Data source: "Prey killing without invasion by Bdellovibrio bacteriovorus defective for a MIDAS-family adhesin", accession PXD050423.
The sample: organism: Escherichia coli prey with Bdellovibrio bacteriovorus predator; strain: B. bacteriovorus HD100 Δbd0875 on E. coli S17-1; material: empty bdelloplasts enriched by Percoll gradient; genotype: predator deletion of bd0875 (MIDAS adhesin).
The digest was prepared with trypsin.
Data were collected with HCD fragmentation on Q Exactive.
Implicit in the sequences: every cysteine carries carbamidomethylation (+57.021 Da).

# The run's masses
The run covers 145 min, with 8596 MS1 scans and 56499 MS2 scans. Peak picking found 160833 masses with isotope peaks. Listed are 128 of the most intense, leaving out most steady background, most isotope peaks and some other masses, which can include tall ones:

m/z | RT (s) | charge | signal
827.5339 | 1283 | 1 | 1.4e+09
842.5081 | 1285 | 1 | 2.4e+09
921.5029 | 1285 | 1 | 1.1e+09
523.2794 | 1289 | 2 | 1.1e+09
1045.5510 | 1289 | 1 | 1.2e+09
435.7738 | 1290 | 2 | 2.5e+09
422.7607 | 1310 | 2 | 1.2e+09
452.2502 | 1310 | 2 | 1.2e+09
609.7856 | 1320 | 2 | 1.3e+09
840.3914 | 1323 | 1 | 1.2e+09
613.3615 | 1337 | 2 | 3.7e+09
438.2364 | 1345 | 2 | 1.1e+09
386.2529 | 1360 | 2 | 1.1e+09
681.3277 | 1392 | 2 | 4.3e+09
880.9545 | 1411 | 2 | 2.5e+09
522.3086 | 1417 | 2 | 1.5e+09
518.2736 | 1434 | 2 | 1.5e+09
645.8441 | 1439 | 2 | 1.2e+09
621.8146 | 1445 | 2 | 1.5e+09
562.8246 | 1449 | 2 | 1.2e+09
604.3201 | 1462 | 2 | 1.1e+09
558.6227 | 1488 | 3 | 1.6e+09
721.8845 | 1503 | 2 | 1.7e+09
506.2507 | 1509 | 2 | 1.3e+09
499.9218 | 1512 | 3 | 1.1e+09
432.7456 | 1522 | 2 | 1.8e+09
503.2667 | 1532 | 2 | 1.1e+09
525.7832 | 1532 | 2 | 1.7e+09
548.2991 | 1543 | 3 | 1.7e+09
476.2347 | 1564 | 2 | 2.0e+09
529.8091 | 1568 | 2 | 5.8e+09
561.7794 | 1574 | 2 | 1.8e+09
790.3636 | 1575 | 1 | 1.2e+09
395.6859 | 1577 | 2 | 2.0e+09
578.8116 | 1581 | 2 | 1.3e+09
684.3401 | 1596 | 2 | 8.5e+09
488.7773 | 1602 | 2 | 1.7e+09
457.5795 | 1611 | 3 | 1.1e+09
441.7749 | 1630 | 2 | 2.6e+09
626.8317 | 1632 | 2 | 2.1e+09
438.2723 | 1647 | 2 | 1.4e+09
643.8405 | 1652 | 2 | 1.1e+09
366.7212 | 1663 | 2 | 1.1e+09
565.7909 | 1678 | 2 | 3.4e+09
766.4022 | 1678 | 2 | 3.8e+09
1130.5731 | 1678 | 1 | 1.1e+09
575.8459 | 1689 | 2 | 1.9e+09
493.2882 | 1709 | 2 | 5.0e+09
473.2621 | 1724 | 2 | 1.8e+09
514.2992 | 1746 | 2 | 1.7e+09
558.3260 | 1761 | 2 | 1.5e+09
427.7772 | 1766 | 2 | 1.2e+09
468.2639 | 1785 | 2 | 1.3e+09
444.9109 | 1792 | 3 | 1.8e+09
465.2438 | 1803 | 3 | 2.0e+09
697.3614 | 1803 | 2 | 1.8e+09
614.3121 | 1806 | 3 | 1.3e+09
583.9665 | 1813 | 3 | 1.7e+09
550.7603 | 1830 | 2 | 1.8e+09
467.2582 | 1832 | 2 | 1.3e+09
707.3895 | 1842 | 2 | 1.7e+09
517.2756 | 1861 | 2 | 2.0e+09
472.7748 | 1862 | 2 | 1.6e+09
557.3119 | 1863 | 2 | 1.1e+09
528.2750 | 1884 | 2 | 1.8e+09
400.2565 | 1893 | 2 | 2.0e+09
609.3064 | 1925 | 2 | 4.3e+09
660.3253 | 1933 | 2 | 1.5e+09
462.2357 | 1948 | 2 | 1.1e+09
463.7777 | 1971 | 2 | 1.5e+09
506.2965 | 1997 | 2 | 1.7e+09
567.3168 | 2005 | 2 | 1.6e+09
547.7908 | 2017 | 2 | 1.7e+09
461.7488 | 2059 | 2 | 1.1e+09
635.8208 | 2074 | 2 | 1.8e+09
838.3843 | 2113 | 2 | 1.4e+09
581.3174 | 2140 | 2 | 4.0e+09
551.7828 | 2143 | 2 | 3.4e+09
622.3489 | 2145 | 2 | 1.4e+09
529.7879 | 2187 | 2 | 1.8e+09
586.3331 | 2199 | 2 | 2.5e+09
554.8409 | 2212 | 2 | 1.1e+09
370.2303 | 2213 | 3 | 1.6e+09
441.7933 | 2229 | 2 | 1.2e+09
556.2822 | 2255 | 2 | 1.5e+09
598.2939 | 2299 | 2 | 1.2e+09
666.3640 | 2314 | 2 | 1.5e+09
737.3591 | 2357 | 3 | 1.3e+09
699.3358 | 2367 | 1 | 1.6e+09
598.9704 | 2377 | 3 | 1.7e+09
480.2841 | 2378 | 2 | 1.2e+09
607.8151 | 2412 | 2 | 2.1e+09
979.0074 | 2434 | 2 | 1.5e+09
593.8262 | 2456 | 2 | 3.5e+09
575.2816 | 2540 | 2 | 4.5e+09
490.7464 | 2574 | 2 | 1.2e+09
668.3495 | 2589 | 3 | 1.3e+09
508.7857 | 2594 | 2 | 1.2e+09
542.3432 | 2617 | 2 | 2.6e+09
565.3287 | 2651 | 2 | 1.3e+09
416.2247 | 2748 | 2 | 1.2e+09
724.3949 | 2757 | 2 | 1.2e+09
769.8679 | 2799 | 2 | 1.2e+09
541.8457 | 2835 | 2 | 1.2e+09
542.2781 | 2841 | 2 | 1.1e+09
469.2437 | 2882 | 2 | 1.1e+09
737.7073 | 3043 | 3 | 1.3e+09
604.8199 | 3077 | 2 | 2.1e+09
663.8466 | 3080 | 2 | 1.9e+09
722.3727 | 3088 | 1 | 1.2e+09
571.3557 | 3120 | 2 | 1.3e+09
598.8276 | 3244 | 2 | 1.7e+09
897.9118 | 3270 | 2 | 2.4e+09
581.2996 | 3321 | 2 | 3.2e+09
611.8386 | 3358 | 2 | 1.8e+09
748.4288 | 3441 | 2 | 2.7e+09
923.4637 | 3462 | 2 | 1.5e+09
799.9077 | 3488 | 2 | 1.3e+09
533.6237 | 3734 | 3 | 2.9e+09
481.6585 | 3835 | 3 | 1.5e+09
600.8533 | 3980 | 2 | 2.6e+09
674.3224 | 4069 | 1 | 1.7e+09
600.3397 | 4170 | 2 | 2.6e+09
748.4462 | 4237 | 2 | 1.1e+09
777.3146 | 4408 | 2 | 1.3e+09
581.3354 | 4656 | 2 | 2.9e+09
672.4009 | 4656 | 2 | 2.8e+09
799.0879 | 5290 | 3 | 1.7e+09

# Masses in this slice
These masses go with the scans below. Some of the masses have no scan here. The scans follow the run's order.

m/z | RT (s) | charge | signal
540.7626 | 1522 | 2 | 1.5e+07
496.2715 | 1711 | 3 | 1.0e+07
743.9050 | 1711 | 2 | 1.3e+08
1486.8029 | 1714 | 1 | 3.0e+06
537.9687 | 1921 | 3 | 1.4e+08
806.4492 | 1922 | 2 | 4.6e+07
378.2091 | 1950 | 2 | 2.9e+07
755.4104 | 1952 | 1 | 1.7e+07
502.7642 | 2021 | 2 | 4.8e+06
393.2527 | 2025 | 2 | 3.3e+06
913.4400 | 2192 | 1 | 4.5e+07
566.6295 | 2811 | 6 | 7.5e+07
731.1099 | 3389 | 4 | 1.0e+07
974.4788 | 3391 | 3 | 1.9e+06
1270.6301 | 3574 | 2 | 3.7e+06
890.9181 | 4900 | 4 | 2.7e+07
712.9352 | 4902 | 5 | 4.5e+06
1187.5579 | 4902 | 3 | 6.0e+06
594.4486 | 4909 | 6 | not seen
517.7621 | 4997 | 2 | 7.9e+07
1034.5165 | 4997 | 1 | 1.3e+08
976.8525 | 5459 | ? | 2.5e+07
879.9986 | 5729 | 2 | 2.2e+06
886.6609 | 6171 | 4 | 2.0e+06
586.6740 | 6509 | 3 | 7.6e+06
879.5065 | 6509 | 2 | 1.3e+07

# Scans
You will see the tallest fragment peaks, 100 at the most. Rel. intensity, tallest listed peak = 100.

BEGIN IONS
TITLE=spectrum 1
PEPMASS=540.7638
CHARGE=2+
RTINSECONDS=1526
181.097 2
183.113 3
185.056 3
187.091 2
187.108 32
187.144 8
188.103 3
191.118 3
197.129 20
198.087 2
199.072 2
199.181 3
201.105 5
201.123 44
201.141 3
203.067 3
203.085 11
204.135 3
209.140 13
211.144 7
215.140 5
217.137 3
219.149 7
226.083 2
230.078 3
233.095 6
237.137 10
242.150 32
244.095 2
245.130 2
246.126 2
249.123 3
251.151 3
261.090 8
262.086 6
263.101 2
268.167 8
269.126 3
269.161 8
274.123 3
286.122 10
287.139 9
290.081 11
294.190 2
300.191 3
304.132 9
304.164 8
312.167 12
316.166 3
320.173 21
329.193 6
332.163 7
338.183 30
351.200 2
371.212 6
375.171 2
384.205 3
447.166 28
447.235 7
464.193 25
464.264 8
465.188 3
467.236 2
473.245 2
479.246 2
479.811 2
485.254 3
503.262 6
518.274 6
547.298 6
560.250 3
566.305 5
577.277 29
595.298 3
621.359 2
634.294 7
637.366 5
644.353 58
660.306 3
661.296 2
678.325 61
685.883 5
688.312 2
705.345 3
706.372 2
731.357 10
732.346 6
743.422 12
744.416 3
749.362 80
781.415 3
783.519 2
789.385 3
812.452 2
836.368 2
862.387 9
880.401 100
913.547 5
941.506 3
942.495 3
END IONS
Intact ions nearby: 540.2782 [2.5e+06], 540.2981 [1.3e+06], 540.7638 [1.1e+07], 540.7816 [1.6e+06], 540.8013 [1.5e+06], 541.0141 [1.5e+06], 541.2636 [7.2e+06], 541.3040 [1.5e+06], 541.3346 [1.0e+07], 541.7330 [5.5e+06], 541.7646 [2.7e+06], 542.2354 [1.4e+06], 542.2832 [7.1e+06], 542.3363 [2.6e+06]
Interpretation: SIMATICER
Confidence in the match: 0.99
Peaks accounted for: b2-H2O at 183.113; internal-TI-CO at 187.144; internal-TI-H2O at 197.129; b2 at 201.123; internal-MA at 203.085; internal-TI at 215.140; internal-IM-CO at 217.137; internal-IM at 245.130; internal-IC-CO at 246.126; internal-CE-CO at 262.086; internal-IC at 274.123; internal-MAT-H2O at 286.122; internal-CE at 290.081; internal-MAT at 304.132; y2 at 304.164; b3 at 332.163; internal-TIC at 375.171; y3-NH3 at 447.166; y3 at 464.193; y4-NH3 at 560.250; y4 at 577.277; y5-NH3 at 661.296; y5 at 678.325; y6-H2O at 731.357; y6 at 749.362; y7-H2O at 862.387; y7 at 880.401

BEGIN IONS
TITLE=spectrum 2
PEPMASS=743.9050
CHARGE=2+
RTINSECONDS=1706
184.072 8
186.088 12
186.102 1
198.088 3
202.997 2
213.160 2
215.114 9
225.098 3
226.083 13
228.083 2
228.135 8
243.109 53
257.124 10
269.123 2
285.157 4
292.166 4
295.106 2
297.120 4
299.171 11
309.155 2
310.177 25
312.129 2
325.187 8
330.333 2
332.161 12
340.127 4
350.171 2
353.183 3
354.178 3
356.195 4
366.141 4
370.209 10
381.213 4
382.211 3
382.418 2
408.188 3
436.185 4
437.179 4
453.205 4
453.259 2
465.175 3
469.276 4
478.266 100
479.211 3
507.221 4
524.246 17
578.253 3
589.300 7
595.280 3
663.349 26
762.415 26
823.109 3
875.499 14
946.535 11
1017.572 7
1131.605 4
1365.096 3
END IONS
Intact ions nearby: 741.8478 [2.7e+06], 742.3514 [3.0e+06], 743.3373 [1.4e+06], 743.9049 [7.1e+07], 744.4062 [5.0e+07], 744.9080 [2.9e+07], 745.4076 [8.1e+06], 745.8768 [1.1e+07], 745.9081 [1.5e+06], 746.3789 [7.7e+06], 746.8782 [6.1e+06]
Interpretation: NGALNAAIVGQPAYK
Confidence in the match: 0.99
Peaks accounted for: internal-NA at 186.088; internal-IV at 213.160; a3 at 215.114; b3-H2O at 225.098; b3-NH3 at 226.083; internal-LN at 228.135; b3 at 243.109; internal-NAA at 257.124; internal-VGQ at 285.157; y2-H2O at 292.166; internal-ALN at 299.171; y2 at 310.177; internal-PAY at 332.161; internal-GQPA at 354.178; b4 at 356.195; internal-ALNA at 370.209; y3 at 381.213; internal-VGQP at 382.211; b5-NH3 at 453.205; y4 at 478.266; b6-NH3 at 524.246; y5-NH3 at 589.300; b7-NH3 at 595.280; y6 at 663.349; y7 at 762.415; y8 at 875.499; y9 at 946.535; y10 at 1017.572; y11 at 1131.605

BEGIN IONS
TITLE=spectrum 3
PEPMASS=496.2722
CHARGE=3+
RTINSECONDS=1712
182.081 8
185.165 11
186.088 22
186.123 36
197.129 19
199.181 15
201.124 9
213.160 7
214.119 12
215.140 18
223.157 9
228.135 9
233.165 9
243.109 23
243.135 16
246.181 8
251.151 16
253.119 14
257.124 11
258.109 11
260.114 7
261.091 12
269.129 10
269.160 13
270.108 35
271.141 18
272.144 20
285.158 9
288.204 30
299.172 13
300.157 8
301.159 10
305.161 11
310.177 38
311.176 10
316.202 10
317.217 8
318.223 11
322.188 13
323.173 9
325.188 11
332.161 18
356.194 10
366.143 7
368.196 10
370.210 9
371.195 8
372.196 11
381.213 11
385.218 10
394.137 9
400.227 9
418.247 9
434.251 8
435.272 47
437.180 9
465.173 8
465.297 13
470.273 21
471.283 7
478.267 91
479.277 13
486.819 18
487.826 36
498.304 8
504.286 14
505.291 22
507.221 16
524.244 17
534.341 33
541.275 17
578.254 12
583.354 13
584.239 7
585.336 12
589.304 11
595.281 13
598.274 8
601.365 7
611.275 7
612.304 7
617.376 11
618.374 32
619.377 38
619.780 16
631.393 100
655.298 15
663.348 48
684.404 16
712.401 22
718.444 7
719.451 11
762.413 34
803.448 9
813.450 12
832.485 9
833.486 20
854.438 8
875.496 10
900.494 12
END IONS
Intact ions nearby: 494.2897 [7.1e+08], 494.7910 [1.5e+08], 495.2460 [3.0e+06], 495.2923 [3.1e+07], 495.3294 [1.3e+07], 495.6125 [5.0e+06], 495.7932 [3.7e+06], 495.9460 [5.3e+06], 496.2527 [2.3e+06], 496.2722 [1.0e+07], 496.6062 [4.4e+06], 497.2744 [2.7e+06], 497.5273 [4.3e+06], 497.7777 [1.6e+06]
The same neutral mass as scan 2, in a different charge state and at about the same time. Recurring here: that scan's b3, b4, y2, y3, y4, y6, y7 and y8.
Interpretation: NGALNAAIVGQPAYK
Confidence in the match: 0.99
Peaks accounted for: b3 at 243.109; internal-NAA at 257.124; internal-VGQ at 285.158; internal-ALN at 299.172; y2 at 310.177; internal-PAY at 332.161; b4 at 356.194; internal-ALNA at 370.210; y3 at 381.213; y4 at 478.267; b6-NH3 at 524.244; b6 at 541.275; y5-NH3 at 589.304; b7-NH3 at 595.281; b7 at 612.304; y6 at 663.348; y7 at 762.413; y8 at 875.496

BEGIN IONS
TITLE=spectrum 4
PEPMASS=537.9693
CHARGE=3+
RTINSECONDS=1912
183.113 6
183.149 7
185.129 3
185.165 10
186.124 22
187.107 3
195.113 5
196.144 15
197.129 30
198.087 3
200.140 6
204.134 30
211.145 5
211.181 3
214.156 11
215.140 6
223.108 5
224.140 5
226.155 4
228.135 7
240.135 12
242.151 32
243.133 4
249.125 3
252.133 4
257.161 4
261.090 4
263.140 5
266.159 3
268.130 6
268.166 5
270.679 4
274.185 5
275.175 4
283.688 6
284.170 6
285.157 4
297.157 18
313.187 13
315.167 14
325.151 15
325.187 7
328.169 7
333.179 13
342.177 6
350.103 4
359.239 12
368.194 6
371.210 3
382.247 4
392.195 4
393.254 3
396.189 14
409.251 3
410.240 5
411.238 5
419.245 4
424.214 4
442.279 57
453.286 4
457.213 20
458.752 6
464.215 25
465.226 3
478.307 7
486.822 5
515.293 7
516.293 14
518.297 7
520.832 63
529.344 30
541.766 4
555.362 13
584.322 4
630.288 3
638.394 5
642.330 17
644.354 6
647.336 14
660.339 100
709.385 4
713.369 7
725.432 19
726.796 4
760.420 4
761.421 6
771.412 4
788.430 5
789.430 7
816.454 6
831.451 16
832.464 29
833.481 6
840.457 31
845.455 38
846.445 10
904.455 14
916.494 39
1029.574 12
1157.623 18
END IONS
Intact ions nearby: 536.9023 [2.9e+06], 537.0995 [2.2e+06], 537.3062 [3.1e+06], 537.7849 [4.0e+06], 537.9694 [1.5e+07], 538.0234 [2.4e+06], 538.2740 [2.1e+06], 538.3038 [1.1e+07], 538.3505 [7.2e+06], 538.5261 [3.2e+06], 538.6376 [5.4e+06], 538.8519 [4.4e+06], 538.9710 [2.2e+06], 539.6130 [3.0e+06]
Interpretation: GLGNIGALAGKPVMEGK
Confidence in the match: 0.99
Peaks accounted for: y2-H2O at 186.124; y2-NH3 at 187.107; a3 at 200.140; y2 at 204.134; b3 at 228.135; internal-IGA at 242.151; internal-AGK at 257.161; internal-LGN at 285.157; internal-GALA at 313.187; y3-H2O at 315.167; b4-NH3 at 325.151; internal-PVM at 328.169; y3 at 333.179; b4 at 342.177; internal-GKPV at 382.247; internal-PVME at 457.213; y9++ at 458.752; y4 at 464.215; y10++ at 515.293; y6-H2O at 642.330; y6 at 660.339; y7-NH3 at 771.412; y7 at 788.430; y8 at 845.455; y9 at 916.494; y10 at 1029.574; y12 at 1157.623

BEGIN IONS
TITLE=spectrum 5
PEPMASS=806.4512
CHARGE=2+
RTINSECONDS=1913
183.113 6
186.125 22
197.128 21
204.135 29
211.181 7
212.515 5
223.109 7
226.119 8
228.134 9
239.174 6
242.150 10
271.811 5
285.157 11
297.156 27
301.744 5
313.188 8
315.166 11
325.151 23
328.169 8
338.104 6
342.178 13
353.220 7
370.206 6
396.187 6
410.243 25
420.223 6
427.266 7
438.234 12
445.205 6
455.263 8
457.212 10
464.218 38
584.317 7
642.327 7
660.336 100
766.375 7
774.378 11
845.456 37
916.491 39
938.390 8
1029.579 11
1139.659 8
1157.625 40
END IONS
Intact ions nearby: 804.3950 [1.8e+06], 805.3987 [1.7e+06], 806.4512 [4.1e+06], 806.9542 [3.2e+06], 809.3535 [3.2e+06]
The same neutral mass as scan 4, at another charge and at about the same time. The peaks in common include scan 4's b4, y2, y4, y6, y8, y9, y10 and y12.
Interpretation: GLGNIGALAGKPVMEGK
Confidence in the match: 0.99
Peaks accounted for: y2-H2O at 186.125; internal-PV at 197.128; y2 at 204.135; b3 at 228.134; internal-IGA at 242.150; internal-LGN at 285.157; internal-GALA at 313.188; y3-H2O at 315.166; b4-NH3 at 325.151; internal-PVM at 328.169; b4 at 342.178; a5 at 427.266; b5-NH3 at 438.234; b5 at 455.263; internal-PVME at 457.212; y4 at 464.218; y6-H2O at 642.327; y6 at 660.336; y8 at 845.456; y9 at 916.491; y10 at 1029.579; y12 at 1157.625

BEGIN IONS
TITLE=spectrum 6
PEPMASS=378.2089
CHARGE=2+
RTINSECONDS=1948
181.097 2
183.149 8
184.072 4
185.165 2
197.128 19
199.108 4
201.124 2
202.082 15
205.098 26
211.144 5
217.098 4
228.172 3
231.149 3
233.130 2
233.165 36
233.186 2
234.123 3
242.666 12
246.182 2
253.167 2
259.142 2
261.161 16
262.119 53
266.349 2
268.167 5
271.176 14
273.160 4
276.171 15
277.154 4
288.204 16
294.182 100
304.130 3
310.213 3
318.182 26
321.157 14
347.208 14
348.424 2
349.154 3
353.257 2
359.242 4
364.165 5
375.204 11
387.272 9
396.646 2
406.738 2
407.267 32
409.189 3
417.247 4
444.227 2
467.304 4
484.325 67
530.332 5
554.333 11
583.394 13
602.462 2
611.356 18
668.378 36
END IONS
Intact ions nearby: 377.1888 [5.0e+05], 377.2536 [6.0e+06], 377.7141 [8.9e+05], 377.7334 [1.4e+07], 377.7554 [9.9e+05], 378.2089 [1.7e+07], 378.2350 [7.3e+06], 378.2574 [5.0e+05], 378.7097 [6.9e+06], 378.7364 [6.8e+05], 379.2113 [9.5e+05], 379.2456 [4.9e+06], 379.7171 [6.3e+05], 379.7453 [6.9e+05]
Interpretation: SGGFLFK
Confidence in the match: 0.98
Peaks accounted for: b3-H2O at 184.072; b3 at 202.082; internal-GGF at 262.119; y2-H2O at 276.171; y2-NH3 at 277.154; y2 at 294.182; internal-GFL at 318.182; a4 at 321.157; b4 at 349.154; internal-GGFL at 375.204; y3 at 407.267; b5-H2O at 444.227; y4 at 554.333; y5 at 611.356; y6 at 668.378

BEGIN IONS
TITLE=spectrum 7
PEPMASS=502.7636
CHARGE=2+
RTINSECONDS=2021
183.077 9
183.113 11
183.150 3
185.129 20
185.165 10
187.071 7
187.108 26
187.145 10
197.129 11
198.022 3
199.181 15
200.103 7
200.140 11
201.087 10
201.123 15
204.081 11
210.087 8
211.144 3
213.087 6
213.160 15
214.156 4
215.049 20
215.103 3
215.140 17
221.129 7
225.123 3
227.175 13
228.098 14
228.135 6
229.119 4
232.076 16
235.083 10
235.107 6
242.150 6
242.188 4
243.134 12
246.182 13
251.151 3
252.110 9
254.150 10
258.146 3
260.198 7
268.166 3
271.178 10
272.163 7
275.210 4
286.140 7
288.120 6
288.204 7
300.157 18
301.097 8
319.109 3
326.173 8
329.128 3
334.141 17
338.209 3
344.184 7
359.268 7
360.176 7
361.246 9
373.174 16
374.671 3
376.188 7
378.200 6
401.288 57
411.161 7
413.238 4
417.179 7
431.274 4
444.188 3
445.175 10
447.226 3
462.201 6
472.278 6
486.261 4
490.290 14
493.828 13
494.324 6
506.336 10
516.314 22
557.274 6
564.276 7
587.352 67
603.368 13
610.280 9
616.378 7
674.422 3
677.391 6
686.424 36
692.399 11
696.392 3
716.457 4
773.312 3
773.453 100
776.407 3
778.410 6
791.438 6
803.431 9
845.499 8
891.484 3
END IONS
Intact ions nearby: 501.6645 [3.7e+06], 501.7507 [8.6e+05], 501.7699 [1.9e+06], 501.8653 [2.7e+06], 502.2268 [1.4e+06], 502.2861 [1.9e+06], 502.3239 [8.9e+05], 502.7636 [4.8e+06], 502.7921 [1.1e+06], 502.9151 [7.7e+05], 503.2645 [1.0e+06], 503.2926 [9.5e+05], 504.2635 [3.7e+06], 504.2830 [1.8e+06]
Interpretation: ACSVADILR
Confidence in the match: 0.99
Peaks accounted for: a2 at 204.081; b2 at 232.076; internal-SVA at 258.146; y2-NH3 at 271.178; internal-VAD at 286.140; y2 at 288.204; internal-ADI at 300.157; b3-H2O at 301.097; b3 at 319.109; internal-SVAD at 373.174; y3 at 401.288; internal-ADIL at 413.238; y4 at 516.314; y5 at 587.352; y6 at 686.424; y7 at 773.453

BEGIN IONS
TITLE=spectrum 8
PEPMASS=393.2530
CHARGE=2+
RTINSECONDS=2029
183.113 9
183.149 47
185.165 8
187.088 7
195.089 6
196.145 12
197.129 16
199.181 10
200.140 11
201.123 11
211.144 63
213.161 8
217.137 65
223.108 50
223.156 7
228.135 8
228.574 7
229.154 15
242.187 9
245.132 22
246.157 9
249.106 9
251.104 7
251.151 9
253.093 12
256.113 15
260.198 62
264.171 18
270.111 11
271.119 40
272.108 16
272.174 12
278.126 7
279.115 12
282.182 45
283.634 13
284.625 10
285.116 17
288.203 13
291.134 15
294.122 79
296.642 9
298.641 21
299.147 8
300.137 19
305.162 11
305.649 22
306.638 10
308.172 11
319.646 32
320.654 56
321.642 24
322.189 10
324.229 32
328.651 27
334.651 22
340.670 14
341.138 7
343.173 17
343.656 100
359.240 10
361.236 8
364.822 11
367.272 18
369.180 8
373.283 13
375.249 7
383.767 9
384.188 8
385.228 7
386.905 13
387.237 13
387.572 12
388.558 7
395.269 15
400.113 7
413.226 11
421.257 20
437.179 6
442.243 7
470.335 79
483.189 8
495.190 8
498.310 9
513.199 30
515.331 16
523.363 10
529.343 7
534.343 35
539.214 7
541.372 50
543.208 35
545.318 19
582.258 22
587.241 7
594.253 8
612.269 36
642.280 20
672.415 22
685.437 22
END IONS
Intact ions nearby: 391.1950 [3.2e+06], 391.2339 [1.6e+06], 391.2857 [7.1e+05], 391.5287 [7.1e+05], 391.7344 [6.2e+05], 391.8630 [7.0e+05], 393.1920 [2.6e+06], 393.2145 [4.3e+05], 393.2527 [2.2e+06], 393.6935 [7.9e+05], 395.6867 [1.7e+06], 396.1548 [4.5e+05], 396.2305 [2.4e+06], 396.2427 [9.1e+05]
Interpretation: LMAPLLK
Confidence in the match: 0.99
Peaks accounted for: a2 at 217.137; y2-H2O at 242.187; b2 at 245.132; y2 at 260.198; y3 at 373.283; a4 at 385.228; b4 at 413.226; y4 at 470.335; y5 at 541.372; y6 at 672.415

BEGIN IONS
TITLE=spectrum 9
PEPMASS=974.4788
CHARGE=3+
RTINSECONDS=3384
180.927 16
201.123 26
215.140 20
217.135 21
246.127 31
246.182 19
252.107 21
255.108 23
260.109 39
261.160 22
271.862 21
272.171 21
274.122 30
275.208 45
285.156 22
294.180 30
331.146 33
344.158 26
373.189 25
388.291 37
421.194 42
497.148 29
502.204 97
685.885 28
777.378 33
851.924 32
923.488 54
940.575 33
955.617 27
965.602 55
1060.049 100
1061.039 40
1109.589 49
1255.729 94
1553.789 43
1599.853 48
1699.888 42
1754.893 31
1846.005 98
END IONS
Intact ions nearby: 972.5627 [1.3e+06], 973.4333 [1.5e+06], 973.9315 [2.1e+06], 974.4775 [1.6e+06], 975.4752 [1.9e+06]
Interpretation: TANGCEAVCIFVNDDGSRPVLEELKK
Confidence in the match: 0.90
Peaks accounted for: y2 at 275.208; internal-AVC at 331.146; b4 at 344.158; internal-VCI at 373.189; y3 at 388.291; internal-CIF at 421.194; y12++ at 685.885; y16++ at 923.488; y18++ at 1060.049; y19++ at 1109.589; y11 at 1255.729; y14 at 1599.853; y16 at 1846.005

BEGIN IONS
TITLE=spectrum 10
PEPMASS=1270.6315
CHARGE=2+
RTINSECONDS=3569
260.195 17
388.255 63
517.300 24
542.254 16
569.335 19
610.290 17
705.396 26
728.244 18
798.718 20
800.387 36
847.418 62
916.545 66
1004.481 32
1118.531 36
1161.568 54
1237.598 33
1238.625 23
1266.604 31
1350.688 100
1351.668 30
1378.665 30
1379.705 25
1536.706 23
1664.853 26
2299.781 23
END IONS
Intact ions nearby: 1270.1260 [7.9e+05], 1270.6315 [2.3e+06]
Interpretation: NRELSAEGFNFIGTGVSGGEEGALK via the M+1 peak
Confidence in the match: 0.90
Peaks accounted for: y2 at 260.195; y4 at 388.255; y5 at 517.300; b7 at 800.387; y9 at 847.418; b9 at 1004.481; b10 at 1118.531; y13 at 1161.568; b12 at 1378.665; y17-H2O at 1664.853

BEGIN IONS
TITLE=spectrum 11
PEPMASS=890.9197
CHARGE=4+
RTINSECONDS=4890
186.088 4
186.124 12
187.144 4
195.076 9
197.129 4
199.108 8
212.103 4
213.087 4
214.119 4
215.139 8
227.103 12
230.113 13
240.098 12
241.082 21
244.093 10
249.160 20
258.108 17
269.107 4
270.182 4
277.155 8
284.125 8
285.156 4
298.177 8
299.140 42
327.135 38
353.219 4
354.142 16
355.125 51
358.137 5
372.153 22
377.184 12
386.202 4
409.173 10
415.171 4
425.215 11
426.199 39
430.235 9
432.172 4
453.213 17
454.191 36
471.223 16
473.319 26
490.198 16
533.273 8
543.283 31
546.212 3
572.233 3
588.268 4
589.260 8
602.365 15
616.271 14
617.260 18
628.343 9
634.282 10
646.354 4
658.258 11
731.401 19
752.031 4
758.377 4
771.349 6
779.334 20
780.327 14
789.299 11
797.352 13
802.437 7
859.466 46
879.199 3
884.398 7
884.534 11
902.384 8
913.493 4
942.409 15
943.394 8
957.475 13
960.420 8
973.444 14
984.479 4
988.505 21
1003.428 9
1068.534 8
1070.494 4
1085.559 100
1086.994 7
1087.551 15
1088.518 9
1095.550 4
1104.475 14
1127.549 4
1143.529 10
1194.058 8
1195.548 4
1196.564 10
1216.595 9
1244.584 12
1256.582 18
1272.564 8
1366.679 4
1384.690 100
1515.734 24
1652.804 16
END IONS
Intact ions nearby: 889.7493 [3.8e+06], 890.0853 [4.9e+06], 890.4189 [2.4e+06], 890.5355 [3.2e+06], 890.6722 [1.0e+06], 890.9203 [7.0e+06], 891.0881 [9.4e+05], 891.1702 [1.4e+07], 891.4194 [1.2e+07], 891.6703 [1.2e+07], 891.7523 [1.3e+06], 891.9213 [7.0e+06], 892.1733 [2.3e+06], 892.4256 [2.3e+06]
Interpretation: QENVYYYITTLNENYHMPAMPEGAEEGIRK
Confidence in the match: 0.99
Peaks accounted for: internal-NV-CO at 186.124; internal-IT-CO at 187.144; internal-IT-H2O at 197.129; internal-PE-CO at 199.108; internal-NV at 214.119; internal-IT at 215.139; internal-PE at 227.103; a2 at 230.113; b2-H2O at 240.098; b2-NH3 at 241.082; internal-EN at 244.093; internal-YI-CO at 249.160; b2 at 258.108; internal-HM at 269.107; internal-YI at 277.155; internal-PEG at 284.125; internal-YY-CO at 299.140; internal-YY at 327.135; b3-H2O at 354.142; b3-NH3 at 355.125; internal-NEN at 358.137; b3 at 372.153; internal-NVY at 377.184; internal-NYH at 415.171; y8++ at 430.235; internal-YHM at 432.172; b4-H2O at 453.213; b4-NH3 at 454.191; b4 at 471.223; y4 at 473.319; internal-YYY at 490.198; y10++ at 543.283; internal-NYHM at 546.212; y5 at 602.365; b5-H2O at 616.271; b5-NH3 at 617.260; b5 at 634.282; y6 at 731.401; y14++ at 758.377; b6-H2O at 779.334; b6-NH3 at 780.327; b6 at 797.352; y7 at 802.437; y8 at 859.466; b7-H2O at 942.409; b7-NH3 at 943.394; b7 at 960.420; y9 at 988.505; y10-NH3 at 1068.534; y10 at 1085.559; y19++ at 1086.994; y20++ at 1143.529; y21++ at 1194.058; y11 at 1216.595; y22++ at 1244.584; y13-H2O at 1366.679; y13 at 1384.690; y14 at 1515.734; y15 at 1652.804

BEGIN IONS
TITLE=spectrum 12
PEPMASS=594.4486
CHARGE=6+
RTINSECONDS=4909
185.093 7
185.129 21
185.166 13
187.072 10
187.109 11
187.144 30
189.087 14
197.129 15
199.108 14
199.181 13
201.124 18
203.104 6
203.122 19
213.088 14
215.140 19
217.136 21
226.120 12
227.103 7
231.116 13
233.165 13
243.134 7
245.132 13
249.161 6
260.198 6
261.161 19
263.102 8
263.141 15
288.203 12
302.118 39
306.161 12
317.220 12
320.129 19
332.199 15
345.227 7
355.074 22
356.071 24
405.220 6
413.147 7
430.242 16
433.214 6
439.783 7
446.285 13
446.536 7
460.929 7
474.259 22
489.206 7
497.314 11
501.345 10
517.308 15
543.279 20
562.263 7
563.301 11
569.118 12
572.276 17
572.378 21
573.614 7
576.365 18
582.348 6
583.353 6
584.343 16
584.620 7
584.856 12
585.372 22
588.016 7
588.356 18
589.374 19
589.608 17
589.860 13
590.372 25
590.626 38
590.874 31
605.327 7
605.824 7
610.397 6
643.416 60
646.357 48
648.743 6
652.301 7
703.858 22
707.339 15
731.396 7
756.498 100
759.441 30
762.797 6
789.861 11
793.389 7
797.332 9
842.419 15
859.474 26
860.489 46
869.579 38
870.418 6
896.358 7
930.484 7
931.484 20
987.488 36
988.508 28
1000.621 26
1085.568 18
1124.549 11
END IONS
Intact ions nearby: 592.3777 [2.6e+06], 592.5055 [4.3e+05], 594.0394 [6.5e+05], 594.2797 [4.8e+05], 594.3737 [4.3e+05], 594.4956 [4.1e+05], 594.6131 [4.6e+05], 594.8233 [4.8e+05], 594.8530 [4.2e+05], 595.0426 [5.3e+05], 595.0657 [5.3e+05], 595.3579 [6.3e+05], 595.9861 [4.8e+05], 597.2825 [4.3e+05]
Interpretation: unknown

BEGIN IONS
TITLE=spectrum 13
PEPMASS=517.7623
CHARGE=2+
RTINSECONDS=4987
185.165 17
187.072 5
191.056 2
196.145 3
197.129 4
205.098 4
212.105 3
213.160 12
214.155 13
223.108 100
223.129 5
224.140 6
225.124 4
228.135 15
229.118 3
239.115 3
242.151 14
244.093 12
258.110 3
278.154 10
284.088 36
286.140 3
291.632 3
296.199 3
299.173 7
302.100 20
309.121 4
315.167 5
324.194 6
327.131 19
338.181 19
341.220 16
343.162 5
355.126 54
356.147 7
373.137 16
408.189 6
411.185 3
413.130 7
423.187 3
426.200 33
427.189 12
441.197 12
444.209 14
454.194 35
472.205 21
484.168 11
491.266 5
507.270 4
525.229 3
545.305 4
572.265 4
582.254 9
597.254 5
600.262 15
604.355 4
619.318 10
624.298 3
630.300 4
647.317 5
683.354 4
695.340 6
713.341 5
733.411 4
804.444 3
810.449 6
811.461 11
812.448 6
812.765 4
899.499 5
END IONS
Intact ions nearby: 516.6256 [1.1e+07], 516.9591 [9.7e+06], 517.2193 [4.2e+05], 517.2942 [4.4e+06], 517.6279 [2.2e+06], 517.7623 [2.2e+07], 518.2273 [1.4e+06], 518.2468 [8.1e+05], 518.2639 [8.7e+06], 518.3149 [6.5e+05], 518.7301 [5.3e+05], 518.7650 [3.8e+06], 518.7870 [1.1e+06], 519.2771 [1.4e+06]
Interpretation: EGDAVQLVGF
Confidence in the match: 0.99
Peaks accounted for: internal-LV-CO at 185.165; b2 at 187.072; y2-H2O at 205.098; internal-LV at 213.160; internal-QL-CO at 214.155; y2 at 223.108; internal-VQ at 228.135; internal-QL at 242.151; internal-GDA at 244.093; b3-H2O at 284.088; internal-DAV at 286.140; internal-AVQ at 299.173; b3 at 302.100; internal-VQL at 341.220; internal-GDAV at 343.162; b4-H2O at 355.126; b4 at 373.137; a5 at 444.209; b5-H2O at 454.194; b5 at 472.205; a6 at 572.265; b6-H2O at 582.254; b6 at 600.262; b7-H2O at 695.340; b7 at 713.341

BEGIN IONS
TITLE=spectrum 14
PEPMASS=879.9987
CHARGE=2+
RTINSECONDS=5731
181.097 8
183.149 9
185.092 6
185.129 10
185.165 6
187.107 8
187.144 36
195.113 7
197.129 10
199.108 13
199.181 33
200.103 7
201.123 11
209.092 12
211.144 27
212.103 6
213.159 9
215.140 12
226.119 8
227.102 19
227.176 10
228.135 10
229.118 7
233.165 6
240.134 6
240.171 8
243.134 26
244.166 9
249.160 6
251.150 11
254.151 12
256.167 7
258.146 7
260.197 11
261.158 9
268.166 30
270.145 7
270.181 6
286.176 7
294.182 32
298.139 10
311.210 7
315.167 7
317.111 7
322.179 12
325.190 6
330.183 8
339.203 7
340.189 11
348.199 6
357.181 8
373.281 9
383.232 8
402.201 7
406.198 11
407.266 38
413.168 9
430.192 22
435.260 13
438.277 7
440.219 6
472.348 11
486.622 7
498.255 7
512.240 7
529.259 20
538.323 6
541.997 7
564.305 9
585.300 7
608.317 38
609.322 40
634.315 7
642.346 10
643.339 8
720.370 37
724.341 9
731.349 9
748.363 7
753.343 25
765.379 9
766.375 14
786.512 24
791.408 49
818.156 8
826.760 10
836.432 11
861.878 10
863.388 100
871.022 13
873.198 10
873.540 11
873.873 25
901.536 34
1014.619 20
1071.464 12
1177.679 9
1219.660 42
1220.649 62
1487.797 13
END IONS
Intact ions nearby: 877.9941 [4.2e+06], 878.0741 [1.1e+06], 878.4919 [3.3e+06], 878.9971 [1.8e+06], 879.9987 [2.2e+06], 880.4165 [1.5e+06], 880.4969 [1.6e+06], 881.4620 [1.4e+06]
Interpretation: EPIIEYLN[+0.9840]SNIVLLK
Confidence in the match: 0.90
Peaks accounted for: a2 at 199.108; b2-H2O at 209.092; b2 at 227.102; y2 at 260.197; b3-H2O at 322.179; b3 at 340.189; y3 at 373.281; b4-H2O at 435.260; y4 at 472.348; b5-H2O at 564.305; y7 at 786.512; y8 at 901.536; y9 at 1014.619; y10 at 1177.679

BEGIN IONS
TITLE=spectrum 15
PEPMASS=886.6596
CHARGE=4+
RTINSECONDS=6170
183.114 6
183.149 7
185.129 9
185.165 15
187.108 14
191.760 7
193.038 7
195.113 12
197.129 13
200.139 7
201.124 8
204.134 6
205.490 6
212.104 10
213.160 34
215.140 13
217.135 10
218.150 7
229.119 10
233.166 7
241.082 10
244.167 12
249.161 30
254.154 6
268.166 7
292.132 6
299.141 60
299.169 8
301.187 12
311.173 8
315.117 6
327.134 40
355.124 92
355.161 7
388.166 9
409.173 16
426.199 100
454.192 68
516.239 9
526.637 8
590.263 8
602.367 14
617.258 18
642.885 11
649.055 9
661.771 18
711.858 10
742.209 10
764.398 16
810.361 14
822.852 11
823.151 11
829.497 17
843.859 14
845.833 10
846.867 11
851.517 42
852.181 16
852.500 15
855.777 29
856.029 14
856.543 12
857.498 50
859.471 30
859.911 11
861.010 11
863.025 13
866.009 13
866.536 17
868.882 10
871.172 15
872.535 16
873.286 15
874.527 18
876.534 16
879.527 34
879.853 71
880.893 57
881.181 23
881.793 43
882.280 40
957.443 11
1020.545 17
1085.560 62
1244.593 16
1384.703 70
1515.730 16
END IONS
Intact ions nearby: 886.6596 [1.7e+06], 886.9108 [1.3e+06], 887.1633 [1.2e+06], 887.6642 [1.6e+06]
Compared with scan 11, this peptide measures about 17.04 Da lighter. Recurring here: that scan's y5, y8, y10, y13, y14 and y22++. Moved by the same mass: scan 11's b4 to 454.192.
Interpretation: [-17.0265]-QENVYYYITTLNENYHMPAMPEGAEEGIRK
Confidence in the match: 0.90
Peaks accounted for: y3-NH3++ at 200.139; b2 at 241.082; a3 at 327.134; b3 at 355.124; internal-PEGA at 355.161; a4 at 426.199; b4 at 454.192; y5 at 602.367; b5 at 617.258; y8 at 859.471; y10 at 1085.560; y22++ at 1244.593; y13 at 1384.703; y14 at 1515.730

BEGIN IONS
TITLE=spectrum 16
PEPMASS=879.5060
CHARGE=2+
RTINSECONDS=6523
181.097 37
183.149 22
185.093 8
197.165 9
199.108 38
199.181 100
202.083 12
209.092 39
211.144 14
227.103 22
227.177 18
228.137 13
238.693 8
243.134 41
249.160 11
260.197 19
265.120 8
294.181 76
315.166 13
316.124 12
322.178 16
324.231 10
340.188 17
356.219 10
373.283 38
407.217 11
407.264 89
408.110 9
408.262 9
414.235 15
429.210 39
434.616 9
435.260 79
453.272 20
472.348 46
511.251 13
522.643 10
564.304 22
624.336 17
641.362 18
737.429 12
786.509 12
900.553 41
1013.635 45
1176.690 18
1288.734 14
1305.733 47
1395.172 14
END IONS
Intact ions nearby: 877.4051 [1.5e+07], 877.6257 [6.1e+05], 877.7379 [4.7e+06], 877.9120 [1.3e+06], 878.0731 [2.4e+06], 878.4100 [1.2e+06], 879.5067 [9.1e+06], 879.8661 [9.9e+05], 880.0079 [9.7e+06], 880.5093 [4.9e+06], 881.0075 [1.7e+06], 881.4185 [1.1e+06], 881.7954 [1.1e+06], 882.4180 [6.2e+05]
Against scan 14, this peptide measures about 0.99 Da lighter. Shared peaks include scan 14's b2, b3, y2, y3, y4 and y7. Moved by the same mass: scan 14's y8 to 900.553, y9 to 1013.635, y10 to 1176.690.
Interpretation: EPIIEYLNSNIVLLK
Confidence in the match: 0.99
Peaks accounted for: internal-PI-CO at 183.149; a2 at 199.108; internal-II-CO at 199.181; internal-NS at 202.083; b2-H2O at 209.092; internal-PI at 211.144; b2 at 227.103; internal-II at 227.177; internal-IE at 243.134; y2 at 260.197; internal-LNS at 315.166; internal-NSN at 316.124; b3-H2O at 322.178; internal-PII at 324.231; b3 at 340.188; internal-IIE at 356.219; y3 at 373.283; internal-SNIV at 414.235; internal-LNSN at 429.210; b4-H2O at 435.260; b4 at 453.272; y4 at 472.348; b5-H2O at 564.304; y7 at 786.509; y8 at 900.553; y9 at 1013.635; y10 at 1176.690; y11 at 1305.733

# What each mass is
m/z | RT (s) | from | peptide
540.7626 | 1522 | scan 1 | SIMATICER
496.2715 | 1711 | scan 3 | NGALNAAIVGQPAYK
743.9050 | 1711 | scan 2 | NGALNAAIVGQPAYK
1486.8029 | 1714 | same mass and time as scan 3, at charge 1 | NGALNAAIVGQPAYK
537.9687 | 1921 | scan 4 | GLGNIGALAGKPVMEGK
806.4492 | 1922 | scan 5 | GLGNIGALAGKPVMEGK
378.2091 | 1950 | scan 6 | SGGFLFK
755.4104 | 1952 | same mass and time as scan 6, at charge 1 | SGGFLFK
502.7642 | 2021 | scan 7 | ACSVADILR
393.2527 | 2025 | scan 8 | LMAPLLK
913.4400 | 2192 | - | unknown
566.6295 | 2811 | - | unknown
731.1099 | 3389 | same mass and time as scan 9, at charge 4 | TANGCEAVCIFVNDDGSRPVLEELKK
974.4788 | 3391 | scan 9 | TANGCEAVCIFVNDDGSRPVLEELKK
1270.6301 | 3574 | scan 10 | NRELSAEGFNFIGTGVSGGEEGALK via the M+1 peak
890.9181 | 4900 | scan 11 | QENVYYYITTLNENYHMPAMPEGAEEGIRK
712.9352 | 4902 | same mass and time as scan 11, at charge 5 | QENVYYYITTLNENYHMPAMPEGAEEGIRK
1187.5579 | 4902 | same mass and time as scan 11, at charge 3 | QENVYYYITTLNENYHMPAMPEGAEEGIRK
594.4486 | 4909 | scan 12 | unknown
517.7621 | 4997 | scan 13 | EGDAVQLVGF
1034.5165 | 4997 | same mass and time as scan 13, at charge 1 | EGDAVQLVGF
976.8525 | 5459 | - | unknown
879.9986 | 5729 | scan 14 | EPIIEYLN[+0.9840]SNIVLLK
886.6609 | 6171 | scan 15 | [-17.0265]-QENVYYYITTLNENYHMPAMPEGAEEGIRK
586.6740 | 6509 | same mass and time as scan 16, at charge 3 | EPIIEYLNSNIVLLK
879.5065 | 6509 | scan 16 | EPIIEYLNSNIVLLK